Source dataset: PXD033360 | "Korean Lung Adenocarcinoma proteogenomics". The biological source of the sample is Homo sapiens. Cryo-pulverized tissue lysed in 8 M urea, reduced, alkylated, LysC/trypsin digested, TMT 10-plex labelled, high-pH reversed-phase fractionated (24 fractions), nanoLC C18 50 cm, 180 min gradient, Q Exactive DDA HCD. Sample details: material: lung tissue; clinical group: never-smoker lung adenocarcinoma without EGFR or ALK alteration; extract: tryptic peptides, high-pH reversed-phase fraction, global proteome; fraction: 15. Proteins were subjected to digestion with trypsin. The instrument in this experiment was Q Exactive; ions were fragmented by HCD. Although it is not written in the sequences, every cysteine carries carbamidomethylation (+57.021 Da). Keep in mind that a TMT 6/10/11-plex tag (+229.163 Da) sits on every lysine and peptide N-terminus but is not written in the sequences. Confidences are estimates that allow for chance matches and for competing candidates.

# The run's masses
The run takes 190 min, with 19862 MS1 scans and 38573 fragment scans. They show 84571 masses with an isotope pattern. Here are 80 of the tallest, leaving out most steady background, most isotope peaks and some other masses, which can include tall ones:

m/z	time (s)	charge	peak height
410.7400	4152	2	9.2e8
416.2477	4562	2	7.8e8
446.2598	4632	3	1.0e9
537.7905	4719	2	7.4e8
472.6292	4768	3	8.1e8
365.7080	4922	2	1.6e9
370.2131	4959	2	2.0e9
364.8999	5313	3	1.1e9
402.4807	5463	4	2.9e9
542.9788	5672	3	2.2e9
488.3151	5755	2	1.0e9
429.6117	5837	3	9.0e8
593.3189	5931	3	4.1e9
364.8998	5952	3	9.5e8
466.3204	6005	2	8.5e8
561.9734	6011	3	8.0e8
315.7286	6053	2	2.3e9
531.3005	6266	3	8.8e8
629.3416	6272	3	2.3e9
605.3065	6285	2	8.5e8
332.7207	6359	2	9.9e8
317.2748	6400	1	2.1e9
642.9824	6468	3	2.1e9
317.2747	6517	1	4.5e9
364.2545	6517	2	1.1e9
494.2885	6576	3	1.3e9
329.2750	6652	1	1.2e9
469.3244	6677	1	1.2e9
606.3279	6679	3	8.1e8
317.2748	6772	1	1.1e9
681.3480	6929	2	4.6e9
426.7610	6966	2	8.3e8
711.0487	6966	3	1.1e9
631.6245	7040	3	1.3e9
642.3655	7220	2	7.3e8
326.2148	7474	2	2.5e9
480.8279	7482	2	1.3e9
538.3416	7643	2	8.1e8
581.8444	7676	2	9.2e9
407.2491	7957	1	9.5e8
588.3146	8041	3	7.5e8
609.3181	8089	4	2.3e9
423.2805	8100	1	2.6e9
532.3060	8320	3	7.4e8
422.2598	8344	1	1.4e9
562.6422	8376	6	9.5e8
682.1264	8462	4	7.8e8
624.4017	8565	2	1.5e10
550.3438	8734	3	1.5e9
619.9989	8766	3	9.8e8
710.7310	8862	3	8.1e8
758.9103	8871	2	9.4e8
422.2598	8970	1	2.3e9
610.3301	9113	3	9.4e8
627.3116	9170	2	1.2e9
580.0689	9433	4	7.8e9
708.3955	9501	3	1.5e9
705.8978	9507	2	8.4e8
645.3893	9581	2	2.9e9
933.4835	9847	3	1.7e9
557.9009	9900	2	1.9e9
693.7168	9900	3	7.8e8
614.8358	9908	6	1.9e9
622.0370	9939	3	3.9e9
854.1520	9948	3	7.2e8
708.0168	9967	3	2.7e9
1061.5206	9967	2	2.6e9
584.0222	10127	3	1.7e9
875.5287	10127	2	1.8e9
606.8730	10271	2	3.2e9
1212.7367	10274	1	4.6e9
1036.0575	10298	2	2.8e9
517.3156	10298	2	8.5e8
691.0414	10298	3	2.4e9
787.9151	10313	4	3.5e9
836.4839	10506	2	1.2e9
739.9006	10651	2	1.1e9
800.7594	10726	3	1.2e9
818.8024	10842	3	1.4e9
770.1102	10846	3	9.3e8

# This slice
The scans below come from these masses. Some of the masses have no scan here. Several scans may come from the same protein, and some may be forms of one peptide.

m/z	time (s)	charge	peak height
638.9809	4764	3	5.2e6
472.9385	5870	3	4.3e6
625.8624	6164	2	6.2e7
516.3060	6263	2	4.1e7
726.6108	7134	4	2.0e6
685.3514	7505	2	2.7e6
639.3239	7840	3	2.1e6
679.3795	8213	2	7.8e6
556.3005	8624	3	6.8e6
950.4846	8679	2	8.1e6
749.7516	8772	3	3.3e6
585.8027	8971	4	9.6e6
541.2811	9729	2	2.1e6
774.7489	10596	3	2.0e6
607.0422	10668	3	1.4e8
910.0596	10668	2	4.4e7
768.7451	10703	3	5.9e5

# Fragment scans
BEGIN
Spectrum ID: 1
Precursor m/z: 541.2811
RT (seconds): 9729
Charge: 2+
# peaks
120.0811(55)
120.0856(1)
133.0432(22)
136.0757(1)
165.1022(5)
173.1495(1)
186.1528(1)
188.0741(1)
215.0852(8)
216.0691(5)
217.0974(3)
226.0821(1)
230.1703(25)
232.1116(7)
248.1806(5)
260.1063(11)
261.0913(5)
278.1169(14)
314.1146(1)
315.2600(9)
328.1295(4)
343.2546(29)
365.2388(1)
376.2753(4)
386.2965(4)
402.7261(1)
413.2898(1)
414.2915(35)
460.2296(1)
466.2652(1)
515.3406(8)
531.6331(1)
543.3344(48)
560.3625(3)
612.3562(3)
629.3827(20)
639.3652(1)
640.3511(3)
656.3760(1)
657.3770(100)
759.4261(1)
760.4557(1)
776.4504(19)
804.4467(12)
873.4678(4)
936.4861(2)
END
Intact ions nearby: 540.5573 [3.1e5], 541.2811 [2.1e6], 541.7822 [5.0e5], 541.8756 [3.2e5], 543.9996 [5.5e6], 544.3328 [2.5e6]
Ion assignments: 278.1169 is y2; 343.2546 is b1; 414.2915 is b2; 543.3344 is b3; 657.3770 is b4; 804.4467 is b5; 260.1063 is y2-18; 639.3652 is b4-18; 640.3511 is b4-17; 315.2600 is a1; 386.2965 is a2; 515.3406 is a3; 629.3827 is a4; 776.4504 is a5; 120.0811 is immonium F; 133.0432 is immonium C(cam); 230.1703 is cleaved tag
Proposed sequence: LAENFCV (confidence 95%)

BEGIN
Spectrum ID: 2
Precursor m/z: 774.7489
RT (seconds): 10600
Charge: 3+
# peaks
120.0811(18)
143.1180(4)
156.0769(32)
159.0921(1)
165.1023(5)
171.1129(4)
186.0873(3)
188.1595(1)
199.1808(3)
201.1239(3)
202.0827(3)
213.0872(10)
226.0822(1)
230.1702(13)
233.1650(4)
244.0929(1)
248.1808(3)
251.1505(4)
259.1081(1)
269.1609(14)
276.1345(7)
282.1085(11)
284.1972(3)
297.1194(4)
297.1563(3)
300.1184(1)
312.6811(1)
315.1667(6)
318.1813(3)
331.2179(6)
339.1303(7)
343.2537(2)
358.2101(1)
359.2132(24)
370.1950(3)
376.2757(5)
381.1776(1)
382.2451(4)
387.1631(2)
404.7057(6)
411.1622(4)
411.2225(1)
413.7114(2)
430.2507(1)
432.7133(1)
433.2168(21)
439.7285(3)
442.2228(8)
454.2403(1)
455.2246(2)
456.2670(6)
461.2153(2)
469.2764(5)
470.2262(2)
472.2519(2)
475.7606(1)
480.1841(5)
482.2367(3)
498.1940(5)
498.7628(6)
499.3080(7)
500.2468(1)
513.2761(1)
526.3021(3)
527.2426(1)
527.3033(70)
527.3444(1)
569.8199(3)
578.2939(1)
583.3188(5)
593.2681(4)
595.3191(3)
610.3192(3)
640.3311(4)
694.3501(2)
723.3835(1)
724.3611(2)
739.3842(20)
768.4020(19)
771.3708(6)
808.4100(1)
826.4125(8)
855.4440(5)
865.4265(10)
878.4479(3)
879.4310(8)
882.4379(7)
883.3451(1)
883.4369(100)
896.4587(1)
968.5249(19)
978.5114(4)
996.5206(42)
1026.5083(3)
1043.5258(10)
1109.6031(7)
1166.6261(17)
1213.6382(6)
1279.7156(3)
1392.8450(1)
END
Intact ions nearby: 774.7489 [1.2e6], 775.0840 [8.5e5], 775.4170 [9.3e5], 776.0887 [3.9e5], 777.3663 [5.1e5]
Ion assignments: 156.0769 is y1; 269.1609 is y2; 382.2451 is y3; 469.2764 is y4; 583.3188 is y5; 768.4020 is y7; 896.4587 is y8; 1043.5258 is y9; 1213.6382 is y11; 359.2132 is b1; 456.2670 is b2; 527.3033 is b3; 739.3842 is b5; 826.4125 is b6; 883.4369 is b7; 996.5206 is b8; 1109.6031 is b9; 1166.6261 is b10; 1279.7156 is b11; 251.1505 is y2-18; 694.3501 is y6-17; 878.4479 is y8-18; 879.4310 is y8-17; 439.7285 is y8-18^2+; 1026.5083 is y9-17; 808.4100 is b6-18; 865.4265 is b7-18; 978.5114 is b8-18; 331.2179 is a1; 499.3080 is a3; 855.4440 is a7; 968.5249 is a8; 143.1180 is int(GL-28); 171.1129 is int(GL); 186.0873 is int(QG); 201.1239 is int(SL); 202.0827 is int(NS); 213.0872 is int(PD); 276.1345 is int(FQ); 282.1085 is int(PDS-18); 284.1972 is int(GLL); 297.1563 is int(NSL-18); 300.1184 is int(PDS); 315.1667 is int(NSL); 318.1813 is int(GLF); 381.1776 is int(PAPD); 387.1631 is int(GQNS); 461.2153 is int(FQGQ); 470.2262 is int(PDSGL); 120.0811 is immonium F; 230.1702 is cleaved tag
Proposed sequence: EPAPDSGLLGLFQGQNSLLH (confidence 99%)

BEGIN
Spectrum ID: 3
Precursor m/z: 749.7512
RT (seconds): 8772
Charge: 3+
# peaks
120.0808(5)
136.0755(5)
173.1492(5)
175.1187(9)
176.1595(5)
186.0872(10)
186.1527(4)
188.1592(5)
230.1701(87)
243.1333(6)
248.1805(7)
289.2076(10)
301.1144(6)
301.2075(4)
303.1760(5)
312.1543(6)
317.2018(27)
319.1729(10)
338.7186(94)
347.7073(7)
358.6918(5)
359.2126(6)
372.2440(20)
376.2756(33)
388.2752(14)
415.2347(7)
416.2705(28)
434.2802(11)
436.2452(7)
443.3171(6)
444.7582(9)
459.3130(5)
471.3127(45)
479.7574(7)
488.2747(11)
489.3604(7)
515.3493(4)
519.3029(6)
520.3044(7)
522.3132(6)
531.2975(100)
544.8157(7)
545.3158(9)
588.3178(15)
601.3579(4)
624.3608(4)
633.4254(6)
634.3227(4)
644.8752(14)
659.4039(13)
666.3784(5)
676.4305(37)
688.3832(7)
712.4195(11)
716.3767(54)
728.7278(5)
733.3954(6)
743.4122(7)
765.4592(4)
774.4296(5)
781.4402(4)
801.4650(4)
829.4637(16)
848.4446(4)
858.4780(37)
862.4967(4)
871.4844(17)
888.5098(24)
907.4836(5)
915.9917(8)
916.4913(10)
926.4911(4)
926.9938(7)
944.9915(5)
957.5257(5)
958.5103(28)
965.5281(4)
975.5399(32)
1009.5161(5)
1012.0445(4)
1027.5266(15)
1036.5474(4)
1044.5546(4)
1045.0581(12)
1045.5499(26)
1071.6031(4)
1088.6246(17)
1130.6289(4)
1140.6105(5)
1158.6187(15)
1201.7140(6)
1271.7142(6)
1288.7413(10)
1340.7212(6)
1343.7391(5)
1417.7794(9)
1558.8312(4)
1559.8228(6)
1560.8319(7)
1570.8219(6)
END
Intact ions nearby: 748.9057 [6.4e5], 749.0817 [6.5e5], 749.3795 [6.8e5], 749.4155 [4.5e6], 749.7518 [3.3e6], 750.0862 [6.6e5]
Ion assignments: 376.2756 is y1; 676.4305 is y4; 338.7186 is y4^2+; 888.5098 is y6; 444.7582 is y6^2+; 975.5399 is y7; 488.2747 is y7^2+; 1088.6246 is y8; 544.8157 is y8^2+; 1201.7140 is y9; 601.3579 is y9^2+; 1288.7413 is y10; 644.8752 is y10^2+; 1417.7794 is y11; 858.4780 is y14^2+; 915.9917 is y15^2+; 965.5281 is y16^2+; 317.2018 is b1; 416.2705 is b2; 531.2975 is b3; 588.3178 is b4; 716.3767 is b5; 829.4637 is b6; 958.5103 is b7; 1158.6187 is b9; 1271.7142 is b10; 1570.8219 is b13; 515.3493 is y2-17; 659.4039 is y4-17; 774.4296 is y5-17; 871.4844 is y6-17; 436.2452 is y6-17^2+; 957.5257 is y7-18; 479.7574 is y7-17^2+; 1071.6031 is y8-17; 907.4836 is y15-17^2+; 1027.5266 is b8-18; 1140.6105 is b9-18; 1340.7212 is b11-18; 289.2076 is a1; 388.2752 is a2; 688.3832 is a5; 801.4650 is a6; 1130.6289 is a9; 743.4122 is prec-18^3+; 186.0872 is int(GQ); 243.1333 is int(IE); 301.1144 is int(N(deam)GQ); 230.1701 is cleaved tag; 545.3158 is y8^2+ isotope; 916.4913 is y15^2+ isotope
Proposed sequence: SVN(deam)GQIESLISPDGSRK picked at isotope +1 (confidence 90%)

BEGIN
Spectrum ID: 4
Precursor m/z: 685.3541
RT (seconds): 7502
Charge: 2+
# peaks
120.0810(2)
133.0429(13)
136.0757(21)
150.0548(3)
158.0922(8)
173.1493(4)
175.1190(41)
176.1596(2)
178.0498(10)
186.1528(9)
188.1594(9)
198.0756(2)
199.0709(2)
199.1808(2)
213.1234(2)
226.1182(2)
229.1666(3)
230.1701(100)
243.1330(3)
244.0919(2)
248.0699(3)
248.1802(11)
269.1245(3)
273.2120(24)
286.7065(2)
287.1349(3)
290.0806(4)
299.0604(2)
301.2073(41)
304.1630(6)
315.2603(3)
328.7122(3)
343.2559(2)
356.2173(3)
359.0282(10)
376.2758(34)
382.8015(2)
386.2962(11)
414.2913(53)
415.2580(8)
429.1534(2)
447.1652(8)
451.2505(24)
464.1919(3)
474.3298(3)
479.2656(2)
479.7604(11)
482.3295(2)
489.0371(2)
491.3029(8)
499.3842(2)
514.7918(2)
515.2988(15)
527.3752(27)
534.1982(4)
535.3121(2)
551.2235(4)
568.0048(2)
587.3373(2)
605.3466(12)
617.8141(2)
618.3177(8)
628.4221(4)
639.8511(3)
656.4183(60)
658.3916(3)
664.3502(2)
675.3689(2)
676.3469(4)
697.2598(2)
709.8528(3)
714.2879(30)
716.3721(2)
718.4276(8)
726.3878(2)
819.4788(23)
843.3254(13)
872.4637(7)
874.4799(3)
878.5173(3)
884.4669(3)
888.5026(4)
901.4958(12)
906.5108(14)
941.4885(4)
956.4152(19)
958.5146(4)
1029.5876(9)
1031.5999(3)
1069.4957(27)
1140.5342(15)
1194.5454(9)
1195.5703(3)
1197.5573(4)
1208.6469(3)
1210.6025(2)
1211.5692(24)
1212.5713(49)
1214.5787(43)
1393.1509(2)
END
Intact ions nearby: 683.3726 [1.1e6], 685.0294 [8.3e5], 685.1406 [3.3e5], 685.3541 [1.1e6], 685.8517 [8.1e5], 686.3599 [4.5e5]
Ion assignments: 175.1190 is y1; 304.1630 is y2; 464.1919 is y3; 551.2235 is y4; 714.2879 is y5; 843.3254 is y6; 956.4152 is y7; 1069.4957 is y8; 301.2073 is b1; 414.2913 is b2; 527.3752 is b3; 656.4183 is b4; 819.4788 is b5; 906.5108 is b6; 158.0922 is y1-17; 287.1349 is y2-17; 447.1652 is y3-17; 534.1982 is y4-17; 697.2598 is y5-17; 888.5026 is b6-18; 273.2120 is a1; 386.2962 is a2; 499.3842 is a3; 628.4221 is a4; 878.5173 is a6; 676.3469 is prec-18^2+; 243.1330 is int(IE); 248.0699 is int(SC); 290.0806 is int(CE); 356.2173 is int(LIE); 133.0429 is immonium C(cam); 136.0757 is immonium Y; 230.1701 is cleaved tag
Proposed sequence: ALIEYSCER (confidence 99%)

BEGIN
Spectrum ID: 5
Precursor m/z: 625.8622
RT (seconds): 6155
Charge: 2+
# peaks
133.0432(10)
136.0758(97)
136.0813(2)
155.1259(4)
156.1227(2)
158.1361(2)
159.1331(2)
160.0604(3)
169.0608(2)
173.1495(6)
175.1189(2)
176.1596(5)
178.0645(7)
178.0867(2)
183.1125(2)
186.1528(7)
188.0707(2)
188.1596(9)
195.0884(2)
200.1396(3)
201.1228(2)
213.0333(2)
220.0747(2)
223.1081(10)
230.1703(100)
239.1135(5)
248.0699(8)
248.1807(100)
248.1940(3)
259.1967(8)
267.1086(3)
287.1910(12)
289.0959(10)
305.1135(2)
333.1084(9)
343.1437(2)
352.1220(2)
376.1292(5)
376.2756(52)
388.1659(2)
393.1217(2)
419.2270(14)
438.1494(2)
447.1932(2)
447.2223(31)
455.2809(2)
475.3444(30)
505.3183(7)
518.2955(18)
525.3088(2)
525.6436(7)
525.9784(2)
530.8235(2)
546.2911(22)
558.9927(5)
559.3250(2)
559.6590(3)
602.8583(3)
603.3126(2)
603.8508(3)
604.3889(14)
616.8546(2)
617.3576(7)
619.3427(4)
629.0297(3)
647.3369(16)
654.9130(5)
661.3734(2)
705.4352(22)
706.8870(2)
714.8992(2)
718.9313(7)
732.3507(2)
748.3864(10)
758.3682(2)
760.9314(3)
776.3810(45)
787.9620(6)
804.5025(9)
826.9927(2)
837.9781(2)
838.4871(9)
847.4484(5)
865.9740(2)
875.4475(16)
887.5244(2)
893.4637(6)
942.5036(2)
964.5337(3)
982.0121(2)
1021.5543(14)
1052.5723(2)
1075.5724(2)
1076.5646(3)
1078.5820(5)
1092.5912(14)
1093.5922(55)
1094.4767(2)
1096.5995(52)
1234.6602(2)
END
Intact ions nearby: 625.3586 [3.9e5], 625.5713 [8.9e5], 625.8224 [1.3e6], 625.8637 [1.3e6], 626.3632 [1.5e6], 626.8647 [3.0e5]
Ion assignments: 376.2756 is y1; 475.3444 is y2; 604.3889 is y3; 705.4352 is y4; 804.5025 is y5; 964.5337 is y6; 287.1910 is b1; 447.2223 is b2; 546.2911 is b3; 647.3369 is b4; 776.3810 is b5; 875.4475 is b6; 758.3682 is b5-18; 259.1967 is a1; 419.2270 is a2; 518.2955 is a3; 619.3427 is a4; 748.3864 is a5; 616.8546 is prec-18^2+; 133.0432 is immonium C(cam); 230.1703 is cleaved tag
Proposed sequence: GCVTEVK (confidence 99%)

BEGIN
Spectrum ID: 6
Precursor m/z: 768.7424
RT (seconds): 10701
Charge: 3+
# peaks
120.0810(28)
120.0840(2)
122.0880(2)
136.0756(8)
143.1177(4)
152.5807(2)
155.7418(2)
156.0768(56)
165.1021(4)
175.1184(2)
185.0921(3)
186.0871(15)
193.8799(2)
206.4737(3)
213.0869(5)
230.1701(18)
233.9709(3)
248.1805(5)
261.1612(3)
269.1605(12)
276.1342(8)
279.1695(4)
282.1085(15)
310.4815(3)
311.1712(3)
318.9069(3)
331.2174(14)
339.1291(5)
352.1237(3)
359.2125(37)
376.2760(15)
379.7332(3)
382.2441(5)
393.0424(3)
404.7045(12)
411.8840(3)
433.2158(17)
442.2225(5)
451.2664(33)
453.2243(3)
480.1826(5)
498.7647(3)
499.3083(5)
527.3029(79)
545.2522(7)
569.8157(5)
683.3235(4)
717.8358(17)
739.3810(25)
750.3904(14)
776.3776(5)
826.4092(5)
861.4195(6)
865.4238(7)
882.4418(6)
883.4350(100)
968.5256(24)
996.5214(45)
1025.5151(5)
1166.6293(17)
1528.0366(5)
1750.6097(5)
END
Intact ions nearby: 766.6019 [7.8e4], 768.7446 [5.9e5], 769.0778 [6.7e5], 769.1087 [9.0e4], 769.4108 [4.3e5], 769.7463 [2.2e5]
Against scan 2, this peptide measures about 18.02 Da lighter. The peaks in common include scan 2's b5, b6, b7, b8, b10, y1, y2 and y3. Moved by the same mass: scan 2's y4 to 451.2664, y7 to 750.3904, y9 to 1025.5151.
Ion assignments: 156.0768 is y1; 269.1605 is y2; 382.2441 is y3; 451.2664 is y4; 750.3904 is y7; 1025.5151 is y9; 359.2125 is b1; 527.3029 is b3; 739.3810 is b5; 826.4092 is b6; 883.4350 is b7; 996.5214 is b8; 1166.6293 is b10; 861.4195 is y8-17; 865.4238 is b7-18; 331.2174 is a1; 499.3083 is a3; 968.5256 is a8; 185.0921 is int(PD-28); 186.0871 is int(QG); 213.0869 is int(PD); 261.1612 is int(LF); 276.1342 is int(FQ); 120.0810 is immonium F; 230.1701 is cleaved tag
Proposed sequence: EPAPDSGLLGLFQGQNS(-h2o)LLH (confidence 90%)

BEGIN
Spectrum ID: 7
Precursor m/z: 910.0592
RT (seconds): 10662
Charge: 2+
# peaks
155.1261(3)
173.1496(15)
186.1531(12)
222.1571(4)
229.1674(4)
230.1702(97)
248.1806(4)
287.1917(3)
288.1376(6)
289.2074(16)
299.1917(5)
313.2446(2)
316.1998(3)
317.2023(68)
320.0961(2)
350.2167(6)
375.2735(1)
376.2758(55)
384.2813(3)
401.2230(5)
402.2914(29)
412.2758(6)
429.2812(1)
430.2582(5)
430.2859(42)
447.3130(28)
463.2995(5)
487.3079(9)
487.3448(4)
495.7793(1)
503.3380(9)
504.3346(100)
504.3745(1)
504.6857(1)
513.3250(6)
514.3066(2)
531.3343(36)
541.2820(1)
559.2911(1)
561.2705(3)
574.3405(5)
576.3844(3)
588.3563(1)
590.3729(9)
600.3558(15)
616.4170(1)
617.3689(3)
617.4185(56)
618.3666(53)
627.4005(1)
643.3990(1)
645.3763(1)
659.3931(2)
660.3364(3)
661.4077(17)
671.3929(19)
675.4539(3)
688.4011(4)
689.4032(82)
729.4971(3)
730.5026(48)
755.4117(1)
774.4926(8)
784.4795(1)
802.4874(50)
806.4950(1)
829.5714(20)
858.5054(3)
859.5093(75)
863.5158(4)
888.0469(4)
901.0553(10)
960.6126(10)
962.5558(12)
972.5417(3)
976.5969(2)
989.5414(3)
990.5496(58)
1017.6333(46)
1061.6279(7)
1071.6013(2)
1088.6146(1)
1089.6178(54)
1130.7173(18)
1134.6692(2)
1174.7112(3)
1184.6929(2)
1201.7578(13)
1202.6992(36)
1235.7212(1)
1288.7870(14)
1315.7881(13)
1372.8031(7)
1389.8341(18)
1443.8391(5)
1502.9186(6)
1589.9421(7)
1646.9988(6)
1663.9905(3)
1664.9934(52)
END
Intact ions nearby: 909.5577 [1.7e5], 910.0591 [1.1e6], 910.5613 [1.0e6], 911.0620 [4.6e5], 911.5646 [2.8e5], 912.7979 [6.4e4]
Ion assignments: 376.2758 is y1; 447.3130 is y2; 504.3346 is y3; 617.4185 is y4; 730.5026 is y5; 829.5714 is y6; 960.6126 is y7; 1017.6333 is y8; 1130.7173 is y9; 1201.7578 is y10; 1288.7870 is y11; 1389.8341 is y12; 1502.9186 is y13; 317.2023 is b1; 430.2859 is b2; 531.3343 is b3; 618.3666 is b4; 689.4032 is b5; 802.4874 is b6; 859.5093 is b7; 990.5496 is b8; 1089.6178 is b9; 1202.6992 is b10; 1315.7881 is b11; 1372.8031 is b12; 1443.8391 is b13; 487.3079 is y3-17; 412.2758 is b2-18; 513.3250 is b3-18; 600.3558 is b4-18; 671.3929 is b5-18; 784.4795 is b6-18; 972.5417 is b8-18; 1071.6013 is b9-18; 1184.6929 is b10-18; 289.2074 is a1; 402.2914 is a2; 503.3380 is a3; 590.3729 is a4; 661.4077 is a5; 774.4926 is a6; 962.5558 is a8; 1061.6279 is a9; 1174.7112 is a10; 901.0553 is prec-18^2+; 288.1376 is int(GMV); 401.2230 is int(LGMV); 230.1702 is cleaved tag
Proposed sequence: SITSALGMVLLGAK (confidence 99%)

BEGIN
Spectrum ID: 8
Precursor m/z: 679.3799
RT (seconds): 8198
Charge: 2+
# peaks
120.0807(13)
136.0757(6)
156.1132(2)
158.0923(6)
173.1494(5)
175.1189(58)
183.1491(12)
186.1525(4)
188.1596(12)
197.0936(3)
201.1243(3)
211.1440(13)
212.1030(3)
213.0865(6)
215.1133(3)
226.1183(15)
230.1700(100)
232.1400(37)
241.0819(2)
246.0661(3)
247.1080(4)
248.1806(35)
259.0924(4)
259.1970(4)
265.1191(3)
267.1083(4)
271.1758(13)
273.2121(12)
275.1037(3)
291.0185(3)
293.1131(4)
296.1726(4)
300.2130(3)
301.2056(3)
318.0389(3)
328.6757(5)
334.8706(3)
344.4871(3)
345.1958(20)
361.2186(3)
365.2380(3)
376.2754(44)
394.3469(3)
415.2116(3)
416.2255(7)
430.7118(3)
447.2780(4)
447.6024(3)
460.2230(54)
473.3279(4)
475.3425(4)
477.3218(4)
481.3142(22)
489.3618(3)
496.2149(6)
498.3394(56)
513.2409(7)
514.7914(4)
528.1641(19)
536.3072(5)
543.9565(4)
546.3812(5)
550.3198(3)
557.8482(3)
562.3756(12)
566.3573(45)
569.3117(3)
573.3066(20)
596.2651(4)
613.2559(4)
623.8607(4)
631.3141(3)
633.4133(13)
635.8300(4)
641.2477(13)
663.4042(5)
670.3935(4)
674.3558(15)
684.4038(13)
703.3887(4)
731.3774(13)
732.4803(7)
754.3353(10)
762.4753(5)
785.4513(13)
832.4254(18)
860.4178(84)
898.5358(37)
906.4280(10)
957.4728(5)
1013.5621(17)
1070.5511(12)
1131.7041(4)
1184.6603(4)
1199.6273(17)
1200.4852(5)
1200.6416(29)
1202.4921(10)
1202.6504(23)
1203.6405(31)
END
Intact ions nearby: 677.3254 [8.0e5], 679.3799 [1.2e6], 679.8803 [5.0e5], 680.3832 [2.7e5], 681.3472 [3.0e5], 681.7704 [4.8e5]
Ion assignments: 175.1189 is y1; 498.3394 is y4; 684.4038 is y6; 785.4513 is y7; 898.5358 is y8; 1013.5621 is y9; 345.1958 is b1; 460.2230 is b2; 573.3066 is b3; 674.3558 is b4; 731.3774 is b5; 860.4178 is b6; 957.4728 is b7; 1070.5511 is b8; 158.0923 is y1-17; 271.1758 is y2-17; 481.3142 is y4-17; 832.4254 is a6; 230.1700 is cleaved tag
Proposed sequence: DDITGEPLIR (confidence 99%)

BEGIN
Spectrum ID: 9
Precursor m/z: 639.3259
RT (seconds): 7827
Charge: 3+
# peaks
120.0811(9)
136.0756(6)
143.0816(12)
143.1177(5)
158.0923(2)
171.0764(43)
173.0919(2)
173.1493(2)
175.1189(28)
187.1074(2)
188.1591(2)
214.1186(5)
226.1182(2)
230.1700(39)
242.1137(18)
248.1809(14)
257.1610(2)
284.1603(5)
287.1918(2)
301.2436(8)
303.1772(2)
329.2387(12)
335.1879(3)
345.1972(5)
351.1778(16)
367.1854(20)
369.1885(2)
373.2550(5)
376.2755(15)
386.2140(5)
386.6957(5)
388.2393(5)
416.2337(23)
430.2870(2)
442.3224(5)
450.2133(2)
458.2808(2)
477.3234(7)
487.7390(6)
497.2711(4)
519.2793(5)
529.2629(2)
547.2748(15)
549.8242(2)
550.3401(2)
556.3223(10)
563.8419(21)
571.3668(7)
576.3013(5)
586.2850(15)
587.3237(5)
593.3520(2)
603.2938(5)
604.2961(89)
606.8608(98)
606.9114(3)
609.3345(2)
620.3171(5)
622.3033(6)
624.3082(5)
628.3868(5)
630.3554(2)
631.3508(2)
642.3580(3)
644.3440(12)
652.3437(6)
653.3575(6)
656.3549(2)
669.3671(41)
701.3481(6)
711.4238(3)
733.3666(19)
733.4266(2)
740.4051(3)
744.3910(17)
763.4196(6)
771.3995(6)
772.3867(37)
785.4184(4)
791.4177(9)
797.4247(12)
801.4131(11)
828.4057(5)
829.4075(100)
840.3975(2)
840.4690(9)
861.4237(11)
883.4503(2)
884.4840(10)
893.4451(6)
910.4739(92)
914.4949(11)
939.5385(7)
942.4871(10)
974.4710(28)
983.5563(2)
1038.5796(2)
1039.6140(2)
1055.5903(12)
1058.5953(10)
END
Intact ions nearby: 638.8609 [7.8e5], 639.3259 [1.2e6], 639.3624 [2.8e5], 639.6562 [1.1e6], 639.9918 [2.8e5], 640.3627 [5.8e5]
Ion assignments: 175.1189 is y1; 303.1772 is y3; 450.2133 is y4; 620.3171 is y6; 733.3666 is y7; 367.1854 is y7^2+; 861.4237 is y9; 974.4710 is y10; 487.7390 is y10^2+; 287.1918 is b1; 416.2337 is b2; 547.2748 is b3; 604.2961 is b4; 701.3481 is b5; 772.3867 is b6; 829.4075 is b7; 942.4871 is b8; 158.0923 is y1-17; 386.2140 is y4-64; 556.3223 is y6-64; 603.2938 is y6-17; 669.3671 is y7-64; 335.1879 is y7-64^2+; 740.4051 is y8-64; 797.4247 is y9-64; 910.4739 is y10-64; 529.2629 is b3-18; 586.2850 is b4-18; 388.2393 is a2; 519.2793 is a3; 576.3013 is a4; 744.3910 is a6; 801.4131 is a7; 914.4949 is a8; 226.1182 is int(GPA); 242.1137 is int(P(ox)GA); 284.1603 is int(GIP(ox)); 230.1700 is cleaved tag
Proposed sequence: GEMGPAGIP(ox)GAP(ox)GLM(ox)GAR (confidence 90%)

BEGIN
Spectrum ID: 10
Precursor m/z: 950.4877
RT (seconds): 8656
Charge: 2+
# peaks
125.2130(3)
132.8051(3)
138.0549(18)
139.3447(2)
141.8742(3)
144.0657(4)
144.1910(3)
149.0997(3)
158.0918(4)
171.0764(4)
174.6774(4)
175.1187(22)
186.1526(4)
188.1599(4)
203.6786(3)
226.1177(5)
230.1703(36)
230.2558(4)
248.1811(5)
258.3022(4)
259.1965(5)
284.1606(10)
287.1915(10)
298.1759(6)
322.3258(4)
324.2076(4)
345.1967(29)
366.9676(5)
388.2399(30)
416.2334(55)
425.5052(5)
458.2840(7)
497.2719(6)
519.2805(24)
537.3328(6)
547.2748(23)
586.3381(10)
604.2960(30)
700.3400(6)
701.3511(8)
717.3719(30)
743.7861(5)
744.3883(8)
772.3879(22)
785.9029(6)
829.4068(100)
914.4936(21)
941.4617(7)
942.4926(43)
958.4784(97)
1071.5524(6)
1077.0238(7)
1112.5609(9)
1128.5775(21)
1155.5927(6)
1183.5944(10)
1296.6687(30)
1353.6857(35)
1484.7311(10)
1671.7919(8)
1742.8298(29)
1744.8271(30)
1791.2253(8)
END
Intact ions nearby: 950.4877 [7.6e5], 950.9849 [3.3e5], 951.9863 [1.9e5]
Ion assignments: 175.1187 is y1; 717.3719 is y7; 958.4784 is y10; 1071.5524 is y11; 1128.5775 is y12; 1484.7311 is y16; 287.1915 is b1; 416.2334 is b2; 547.2748 is b3; 604.2960 is b4; 701.3511 is b5; 772.3879 is b6; 829.4068 is b7; 942.4926 is b8; 1112.5609 is b10; 1183.5944 is b11; 158.0918 is y1-17; 700.3400 is y7-17; 259.1965 is a1; 388.2399 is a2; 519.2805 is a3; 744.3883 is a6; 914.4936 is a8; 171.0764 is int(P(ox)G); 226.1177 is int(GPA); 284.1606 is int(GIP(ox)); 230.1703 is cleaved tag
Proposed sequence: GEMGPAGIP(ox)GAP(ox)GLMGAR (confidence 45%) or GEMGPAGIP(ox)GAPGLM(ox)GAR (confidence 30%)

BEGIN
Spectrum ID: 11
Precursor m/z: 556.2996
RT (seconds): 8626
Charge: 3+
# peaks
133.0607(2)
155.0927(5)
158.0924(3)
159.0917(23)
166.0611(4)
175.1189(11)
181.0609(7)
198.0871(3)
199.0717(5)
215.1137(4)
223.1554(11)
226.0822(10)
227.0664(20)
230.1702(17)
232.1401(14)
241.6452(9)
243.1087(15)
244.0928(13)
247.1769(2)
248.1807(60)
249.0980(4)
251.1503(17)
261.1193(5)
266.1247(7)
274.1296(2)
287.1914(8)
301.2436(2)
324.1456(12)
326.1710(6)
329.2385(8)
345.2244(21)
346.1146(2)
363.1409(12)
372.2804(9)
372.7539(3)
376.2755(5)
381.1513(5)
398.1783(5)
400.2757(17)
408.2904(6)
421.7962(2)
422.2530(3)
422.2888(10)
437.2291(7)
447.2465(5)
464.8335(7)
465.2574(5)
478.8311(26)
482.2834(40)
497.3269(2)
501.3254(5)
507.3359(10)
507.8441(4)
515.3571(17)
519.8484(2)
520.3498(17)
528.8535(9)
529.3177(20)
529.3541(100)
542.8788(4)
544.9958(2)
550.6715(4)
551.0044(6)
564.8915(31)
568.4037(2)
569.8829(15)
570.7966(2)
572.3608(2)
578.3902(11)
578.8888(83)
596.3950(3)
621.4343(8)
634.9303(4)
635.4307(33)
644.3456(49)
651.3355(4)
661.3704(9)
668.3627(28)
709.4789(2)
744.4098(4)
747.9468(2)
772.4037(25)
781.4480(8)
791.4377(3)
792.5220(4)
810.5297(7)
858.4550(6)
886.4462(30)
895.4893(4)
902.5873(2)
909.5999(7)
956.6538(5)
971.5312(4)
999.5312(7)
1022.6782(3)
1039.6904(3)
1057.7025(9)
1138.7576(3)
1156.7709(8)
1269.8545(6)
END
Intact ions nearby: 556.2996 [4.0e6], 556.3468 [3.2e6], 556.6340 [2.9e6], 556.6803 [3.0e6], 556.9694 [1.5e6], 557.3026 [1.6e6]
Ion assignments: 175.1189 is y1; 232.1401 is y2; 345.2244 is y3; 482.2834 is y4; 241.6452 is y4^2+; 668.3627 is y5; 781.4480 is y6; 895.4893 is y7; 287.1914 is b1; 400.2757 is b2; 529.3177 is b3; 644.3456 is b4; 772.4037 is b5; 886.4462 is b6; 999.5312 is b7; 158.0924 is y1-17; 215.1137 is y2-17; 465.2574 is y4-17; 651.3355 is y5-17; 326.1710 is y5-17^2+; 372.2804 is a2; 501.3254 is a3; 744.4098 is a5; 858.4550 is a6; 971.5312 is a7; 437.2291 is int(LWH); 159.0917 is immonium W; 230.1702 is cleaved tag
Proposed sequence: GLEDQNLWHIGR (confidence 99%)

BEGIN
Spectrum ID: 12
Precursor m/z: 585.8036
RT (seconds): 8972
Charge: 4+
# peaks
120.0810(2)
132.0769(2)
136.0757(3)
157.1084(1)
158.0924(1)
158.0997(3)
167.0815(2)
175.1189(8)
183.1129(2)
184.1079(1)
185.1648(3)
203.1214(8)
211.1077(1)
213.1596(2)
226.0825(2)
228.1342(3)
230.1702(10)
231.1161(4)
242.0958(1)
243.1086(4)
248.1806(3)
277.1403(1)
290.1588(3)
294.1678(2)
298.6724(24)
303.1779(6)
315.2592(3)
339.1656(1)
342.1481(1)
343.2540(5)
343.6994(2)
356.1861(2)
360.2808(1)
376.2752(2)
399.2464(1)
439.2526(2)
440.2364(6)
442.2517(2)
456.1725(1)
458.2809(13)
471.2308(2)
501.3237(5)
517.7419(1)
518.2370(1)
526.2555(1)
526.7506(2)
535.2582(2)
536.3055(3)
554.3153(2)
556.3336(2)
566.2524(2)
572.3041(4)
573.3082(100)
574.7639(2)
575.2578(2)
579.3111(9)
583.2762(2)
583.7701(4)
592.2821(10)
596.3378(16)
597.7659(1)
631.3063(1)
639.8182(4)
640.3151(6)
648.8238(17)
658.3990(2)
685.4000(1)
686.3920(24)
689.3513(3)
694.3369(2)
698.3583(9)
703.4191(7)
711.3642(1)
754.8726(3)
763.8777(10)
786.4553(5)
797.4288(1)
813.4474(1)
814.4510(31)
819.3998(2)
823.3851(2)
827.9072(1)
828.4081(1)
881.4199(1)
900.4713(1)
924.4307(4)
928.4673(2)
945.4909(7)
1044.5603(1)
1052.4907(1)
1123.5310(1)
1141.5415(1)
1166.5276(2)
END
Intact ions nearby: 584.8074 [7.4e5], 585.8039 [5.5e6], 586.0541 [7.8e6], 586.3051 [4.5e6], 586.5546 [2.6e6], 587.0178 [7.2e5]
Ion assignments: 175.1189 is y1; 303.1779 is y2; 596.3378 is y4; 298.6724 is y4^2+; 711.3642 is y5; 356.1861 is y5^2+; 471.2308 is y7^2+; 535.2582 is y8^2+; 592.2821 is y9^2+; 648.8238 is y10^2+; 698.3583 is y11^2+; 763.8777 is y12^2+; 827.9072 is y13^2+; 343.2540 is b1; 458.2809 is b2; 573.3082 is b3; 686.3920 is b4; 814.4510 is b5; 945.4909 is b6; 1044.5603 is b7; 157.1084 is y1-18; 158.0924 is y1-17; 442.2517 is y3-17; 579.3111 is y4-17; 290.1588 is y4-17^2+; 694.3369 is y5-17; 823.3851 is y6-17; 924.4307 is y7-17; 1052.4907 is y8-17; 526.2555 is y8-18^2+; 526.7506 is y8-17^2+; 1166.5276 is y9-17; 583.2762 is y9-18^2+; 583.7701 is y9-17^2+; 639.8182 is y10-18^2+; 640.3151 is y10-17^2+; 689.3513 is y11-18^2+; 754.8726 is y12-18^2+; 819.3998 is y13-17^2+; 797.4288 is b5-17; 928.4673 is b6-17; 315.2592 is a1; 658.3990 is a4; 786.4553 is a5; 185.1648 is int(VL-28); 203.1214 is int(MV-28); 213.1596 is int(VL); 228.1342 is int(LN); 231.1161 is int(MV); 243.1086 is int(NQ); 294.1678 is int(HR); 230.1702 is cleaved tag; 828.4081 is y13^2+ isotope
Proposed sequence: IDDLQMVLNQTEDHRQR (confidence 99%)

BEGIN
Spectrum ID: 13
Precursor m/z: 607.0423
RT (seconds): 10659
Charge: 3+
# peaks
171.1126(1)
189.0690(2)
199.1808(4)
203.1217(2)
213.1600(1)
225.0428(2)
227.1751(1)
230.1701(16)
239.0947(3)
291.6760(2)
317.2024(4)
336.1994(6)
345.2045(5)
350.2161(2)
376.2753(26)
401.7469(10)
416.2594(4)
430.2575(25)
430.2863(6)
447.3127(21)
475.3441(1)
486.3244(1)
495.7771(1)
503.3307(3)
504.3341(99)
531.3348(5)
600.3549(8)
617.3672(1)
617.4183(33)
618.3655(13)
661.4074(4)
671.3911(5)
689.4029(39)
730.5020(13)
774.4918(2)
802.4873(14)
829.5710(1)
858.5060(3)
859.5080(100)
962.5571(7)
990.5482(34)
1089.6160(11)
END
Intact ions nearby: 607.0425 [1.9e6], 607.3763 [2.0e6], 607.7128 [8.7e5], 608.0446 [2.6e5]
The same neutral mass as scan 7, in a different charge state and at about the same time. The peaks in common include that scan's b8, b9, y1, y2, y3, y4, y5 and y6.
Ion assignments: 376.2753 is y1; 447.3127 is y2; 504.3341 is y3; 617.4183 is y4; 730.5020 is y5; 829.5710 is y6; 317.2024 is b1; 430.2863 is b2; 531.3348 is b3; 618.3655 is b4; 689.4029 is b5; 802.4873 is b6; 859.5080 is b7; 990.5482 is b8; 1089.6160 is b9; 486.3244 is y3-18; 600.3549 is b4-18; 671.3911 is b5-18; 661.4074 is a5; 774.4918 is a6; 962.5571 is a8; 171.1126 is int(LG); 189.0690 is int(GM); 199.1808 is int(LL-28); 213.1600 is int(VL); 227.1751 is int(LL); 230.1701 is cleaved tag
Proposed sequence: SITSALGMVLLGAK (confidence 99%)

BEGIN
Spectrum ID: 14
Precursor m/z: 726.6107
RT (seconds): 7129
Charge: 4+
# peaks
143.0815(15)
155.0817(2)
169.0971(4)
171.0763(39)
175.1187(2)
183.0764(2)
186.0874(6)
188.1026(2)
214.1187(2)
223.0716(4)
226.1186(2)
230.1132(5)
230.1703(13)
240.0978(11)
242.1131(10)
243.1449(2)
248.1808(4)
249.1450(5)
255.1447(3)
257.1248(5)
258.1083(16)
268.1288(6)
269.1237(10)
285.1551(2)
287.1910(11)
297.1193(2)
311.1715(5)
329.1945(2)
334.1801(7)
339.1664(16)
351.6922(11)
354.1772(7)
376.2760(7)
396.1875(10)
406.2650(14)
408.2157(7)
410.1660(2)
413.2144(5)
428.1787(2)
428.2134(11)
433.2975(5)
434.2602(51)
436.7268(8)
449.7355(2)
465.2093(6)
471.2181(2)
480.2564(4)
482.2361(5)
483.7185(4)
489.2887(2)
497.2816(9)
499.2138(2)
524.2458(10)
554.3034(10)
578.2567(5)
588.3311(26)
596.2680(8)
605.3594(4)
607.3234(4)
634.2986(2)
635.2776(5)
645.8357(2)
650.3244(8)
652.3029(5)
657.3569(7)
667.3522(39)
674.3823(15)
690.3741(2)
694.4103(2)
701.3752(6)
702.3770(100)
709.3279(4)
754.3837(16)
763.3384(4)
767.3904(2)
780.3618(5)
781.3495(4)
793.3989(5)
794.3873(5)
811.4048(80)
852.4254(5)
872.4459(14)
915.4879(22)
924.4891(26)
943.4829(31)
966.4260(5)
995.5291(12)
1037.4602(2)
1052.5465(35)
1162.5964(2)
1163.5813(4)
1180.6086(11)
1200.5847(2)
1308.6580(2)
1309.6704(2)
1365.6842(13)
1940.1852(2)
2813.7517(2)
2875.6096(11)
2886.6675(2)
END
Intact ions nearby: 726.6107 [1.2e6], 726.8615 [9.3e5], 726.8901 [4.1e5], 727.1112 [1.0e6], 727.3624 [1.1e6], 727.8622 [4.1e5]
Ion assignments: 175.1187 is y1; 329.1945 is y3; 497.2816 is y5; 249.1450 is y5^2+; 554.3034 is y6; 667.3522 is y7; 334.1801 is y7^2+; 754.3837 is y8; 811.4048 is y9; 924.4891 is y10; 995.5291 is y11; 1052.5465 is y12; 1180.6086 is y13; 1308.6580 is y14; 1365.6842 is y15; 767.3904 is y17^2+; 852.4254 is y19^2+; 287.1910 is b1; 434.2602 is b2; 588.3311 is b4; 702.3770 is b5; 872.4459 is b7; 943.4829 is b8; 1200.5847 is b11; 255.1447 is y2-17; 480.2564 is y5-17; 650.3244 is y7-17; 793.3989 is y9-18; 1162.5964 is y13-18; 1163.5813 is y13-17; 645.8357 is y14-18^2+; 406.2650 is a2; 674.3823 is a5; 915.4879 is a8; 143.0815 is int(P(ox)G-28); 155.0817 is int(PG); 169.0971 is int(PA); 171.0763 is int(P(ox)G); 186.0874 is int(GQ); 226.1186 is int(GPA); 240.0978 is int(P(ox)GS-18); 242.1131 is int(P(ox)GA); 257.1248 is int(QQ); 258.1083 is int(P(ox)GS); 268.1288 is int(P(ox)GP); 269.1237 is int(PGN); 339.1664 is int(P(ox)GPA); 354.1772 is int(PAGQ); 396.1875 is int(P(ox)GPAG); 428.1787 is int(P(ox)GSP(ox)G); 482.2361 is int(PAGQQ); 499.2138 is int(P(ox)GAP(ox)GS); 524.2458 is int(P(ox)GPAGQ); 230.1703 is cleaved tag; 1309.6704 is y14 isotope
Proposed sequence: GFPGNP(ox)GAP(ox)GSP(ox)GPAGQQGAIGSP(ox)GPAGPR (confidence 75%)

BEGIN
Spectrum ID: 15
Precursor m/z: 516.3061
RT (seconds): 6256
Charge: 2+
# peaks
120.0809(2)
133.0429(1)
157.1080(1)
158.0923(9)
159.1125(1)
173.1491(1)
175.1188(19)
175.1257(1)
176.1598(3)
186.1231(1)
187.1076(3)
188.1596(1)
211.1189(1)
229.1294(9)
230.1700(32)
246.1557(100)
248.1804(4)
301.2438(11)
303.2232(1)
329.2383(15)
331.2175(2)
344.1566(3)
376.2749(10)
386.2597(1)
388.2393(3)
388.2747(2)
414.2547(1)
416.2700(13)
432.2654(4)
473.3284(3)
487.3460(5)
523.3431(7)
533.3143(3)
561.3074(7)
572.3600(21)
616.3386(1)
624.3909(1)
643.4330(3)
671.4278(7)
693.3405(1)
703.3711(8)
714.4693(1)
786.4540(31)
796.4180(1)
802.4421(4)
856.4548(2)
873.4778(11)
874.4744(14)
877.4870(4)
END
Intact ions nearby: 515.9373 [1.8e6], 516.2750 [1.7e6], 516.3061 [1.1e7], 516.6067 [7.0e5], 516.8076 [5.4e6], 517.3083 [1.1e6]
Ion assignments: 175.1188 is y1; 246.1557 is y2; 616.3386 is y6; 703.3711 is y7; 329.2383 is b1; 416.2700 is b2; 572.3600 is b4; 671.4278 is b5; 786.4540 is b6; 157.1080 is y1-18; 158.0923 is y1-17; 229.1294 is y2-17; 344.1566 is y3-17; 301.2438 is a1; 388.2747 is a2; 487.3460 is a3; 643.4330 is a5; 159.1125 is int(SV-28); 187.1076 is int(SV); 230.1700 is cleaved tag
Proposed sequence: VSVGVDAR (confidence 99%)

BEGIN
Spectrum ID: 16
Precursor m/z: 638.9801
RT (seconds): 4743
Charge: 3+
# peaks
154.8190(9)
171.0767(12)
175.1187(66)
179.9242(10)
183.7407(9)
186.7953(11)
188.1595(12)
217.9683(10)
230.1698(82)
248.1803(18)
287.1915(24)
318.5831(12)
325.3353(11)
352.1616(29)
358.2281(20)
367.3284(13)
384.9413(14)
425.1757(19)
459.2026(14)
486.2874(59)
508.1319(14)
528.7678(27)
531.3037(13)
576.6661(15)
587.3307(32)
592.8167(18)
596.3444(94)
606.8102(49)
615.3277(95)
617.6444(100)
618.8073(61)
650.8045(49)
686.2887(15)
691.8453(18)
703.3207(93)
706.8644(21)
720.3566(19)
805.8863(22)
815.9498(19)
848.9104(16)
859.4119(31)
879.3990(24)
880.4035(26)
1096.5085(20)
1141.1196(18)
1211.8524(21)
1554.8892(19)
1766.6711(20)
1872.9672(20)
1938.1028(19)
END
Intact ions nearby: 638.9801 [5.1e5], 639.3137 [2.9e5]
Ion assignments: 175.1187 is y1; 703.3207 is y7; 352.1616 is y7^2+; 859.4119 is y9; 650.8045 is y13^2+; 287.1915 is b1; 358.2281 is b2; 486.2874 is b4; 615.3277 is b5; 528.7678 is b9^2+; 606.8102 is b11^2+; 691.8453 is b13^2+; 720.3566 is b14^2+; 459.2026 is y4-17; 686.2887 is y7-17; 1096.5085 is b10-17; 587.3307 is a5; 171.0767 is int(P(ox)G); 230.1698 is cleaved tag
Proposed sequence: GAAGEP(ox)GRDGVP(ox)GGP(ox)GMR (confidence 55%) or GAAGEP(ox)GRDGVP(ox)GGPGM(ox)R (confidence 20%)

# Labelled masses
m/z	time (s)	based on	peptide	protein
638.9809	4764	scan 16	GAAGEP(ox)GRDGVP(ox)GGP(ox)GMR (uncertain)	COL3A1, if the peptide is right
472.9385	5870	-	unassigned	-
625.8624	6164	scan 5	GCVTEVK	CTSS
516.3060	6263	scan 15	VSVGVDAR	CTSS
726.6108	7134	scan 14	GFPGNP(ox)GAP(ox)GSP(ox)GPAGQQGAIGSP(ox)GPAGPR (uncertain)	COL3A1, if the peptide is right
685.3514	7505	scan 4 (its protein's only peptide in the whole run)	ALIEYSCER	MAMDC2 (rests on one peptide)
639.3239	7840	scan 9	GEMGPAGIP(ox)GAP(ox)GLM(ox)GAR	COL3A1
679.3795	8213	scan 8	DDITGEPLIR	AK2
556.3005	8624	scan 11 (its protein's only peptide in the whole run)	GLEDQNLWHIGR	NECTIN4 (rests on one peptide)
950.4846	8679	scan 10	GEMGPAGIP(ox)GAP(ox)GLMGAR (only a guess)	COL3A1, if the peptide is right
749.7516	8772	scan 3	SVN(deam)GQIESLISPDGSRK picked at isotope +1	COL3A1
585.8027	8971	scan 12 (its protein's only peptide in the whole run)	IDDLQMVLNQTEDHRQR	ATP6V0A1 (rests on one peptide)
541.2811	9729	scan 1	LAENFCV	AK2
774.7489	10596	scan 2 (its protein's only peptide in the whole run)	EPAPDSGLLGLFQGQNSLLH	ISOC2 (rests on one peptide)
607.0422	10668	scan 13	SITSALGMVLLGAK	SERPINB3 (or a close relative)
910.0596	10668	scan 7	SITSALGMVLLGAK	SERPINB3 (or a close relative)
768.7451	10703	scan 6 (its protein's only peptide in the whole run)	EPAPDSGLLGLFQGQNS(-h2o)LLH	ISOC2 (rests on one peptide)

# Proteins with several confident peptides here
- Scans 1 and 8: 2 peptides of Adenylate kinase 2, mitochondrial (AK2, P54819). These scans cover residues 35-41 and 165-174 of its 239 residues.
- Scans 3 and 9: 2 peptides of Collagen alpha-1(III) chain (COL3A1, P02461). These scans cover residues 396-413 and 1240-1256 of its 1466 residues. Scans 10, 14 and 16 may belong here too.
- Scans 5 and 15: 2 peptides of Cathepsin S (CTSS, P25774). These scans cover residues 125-131 and 248-255 of its 331 residues.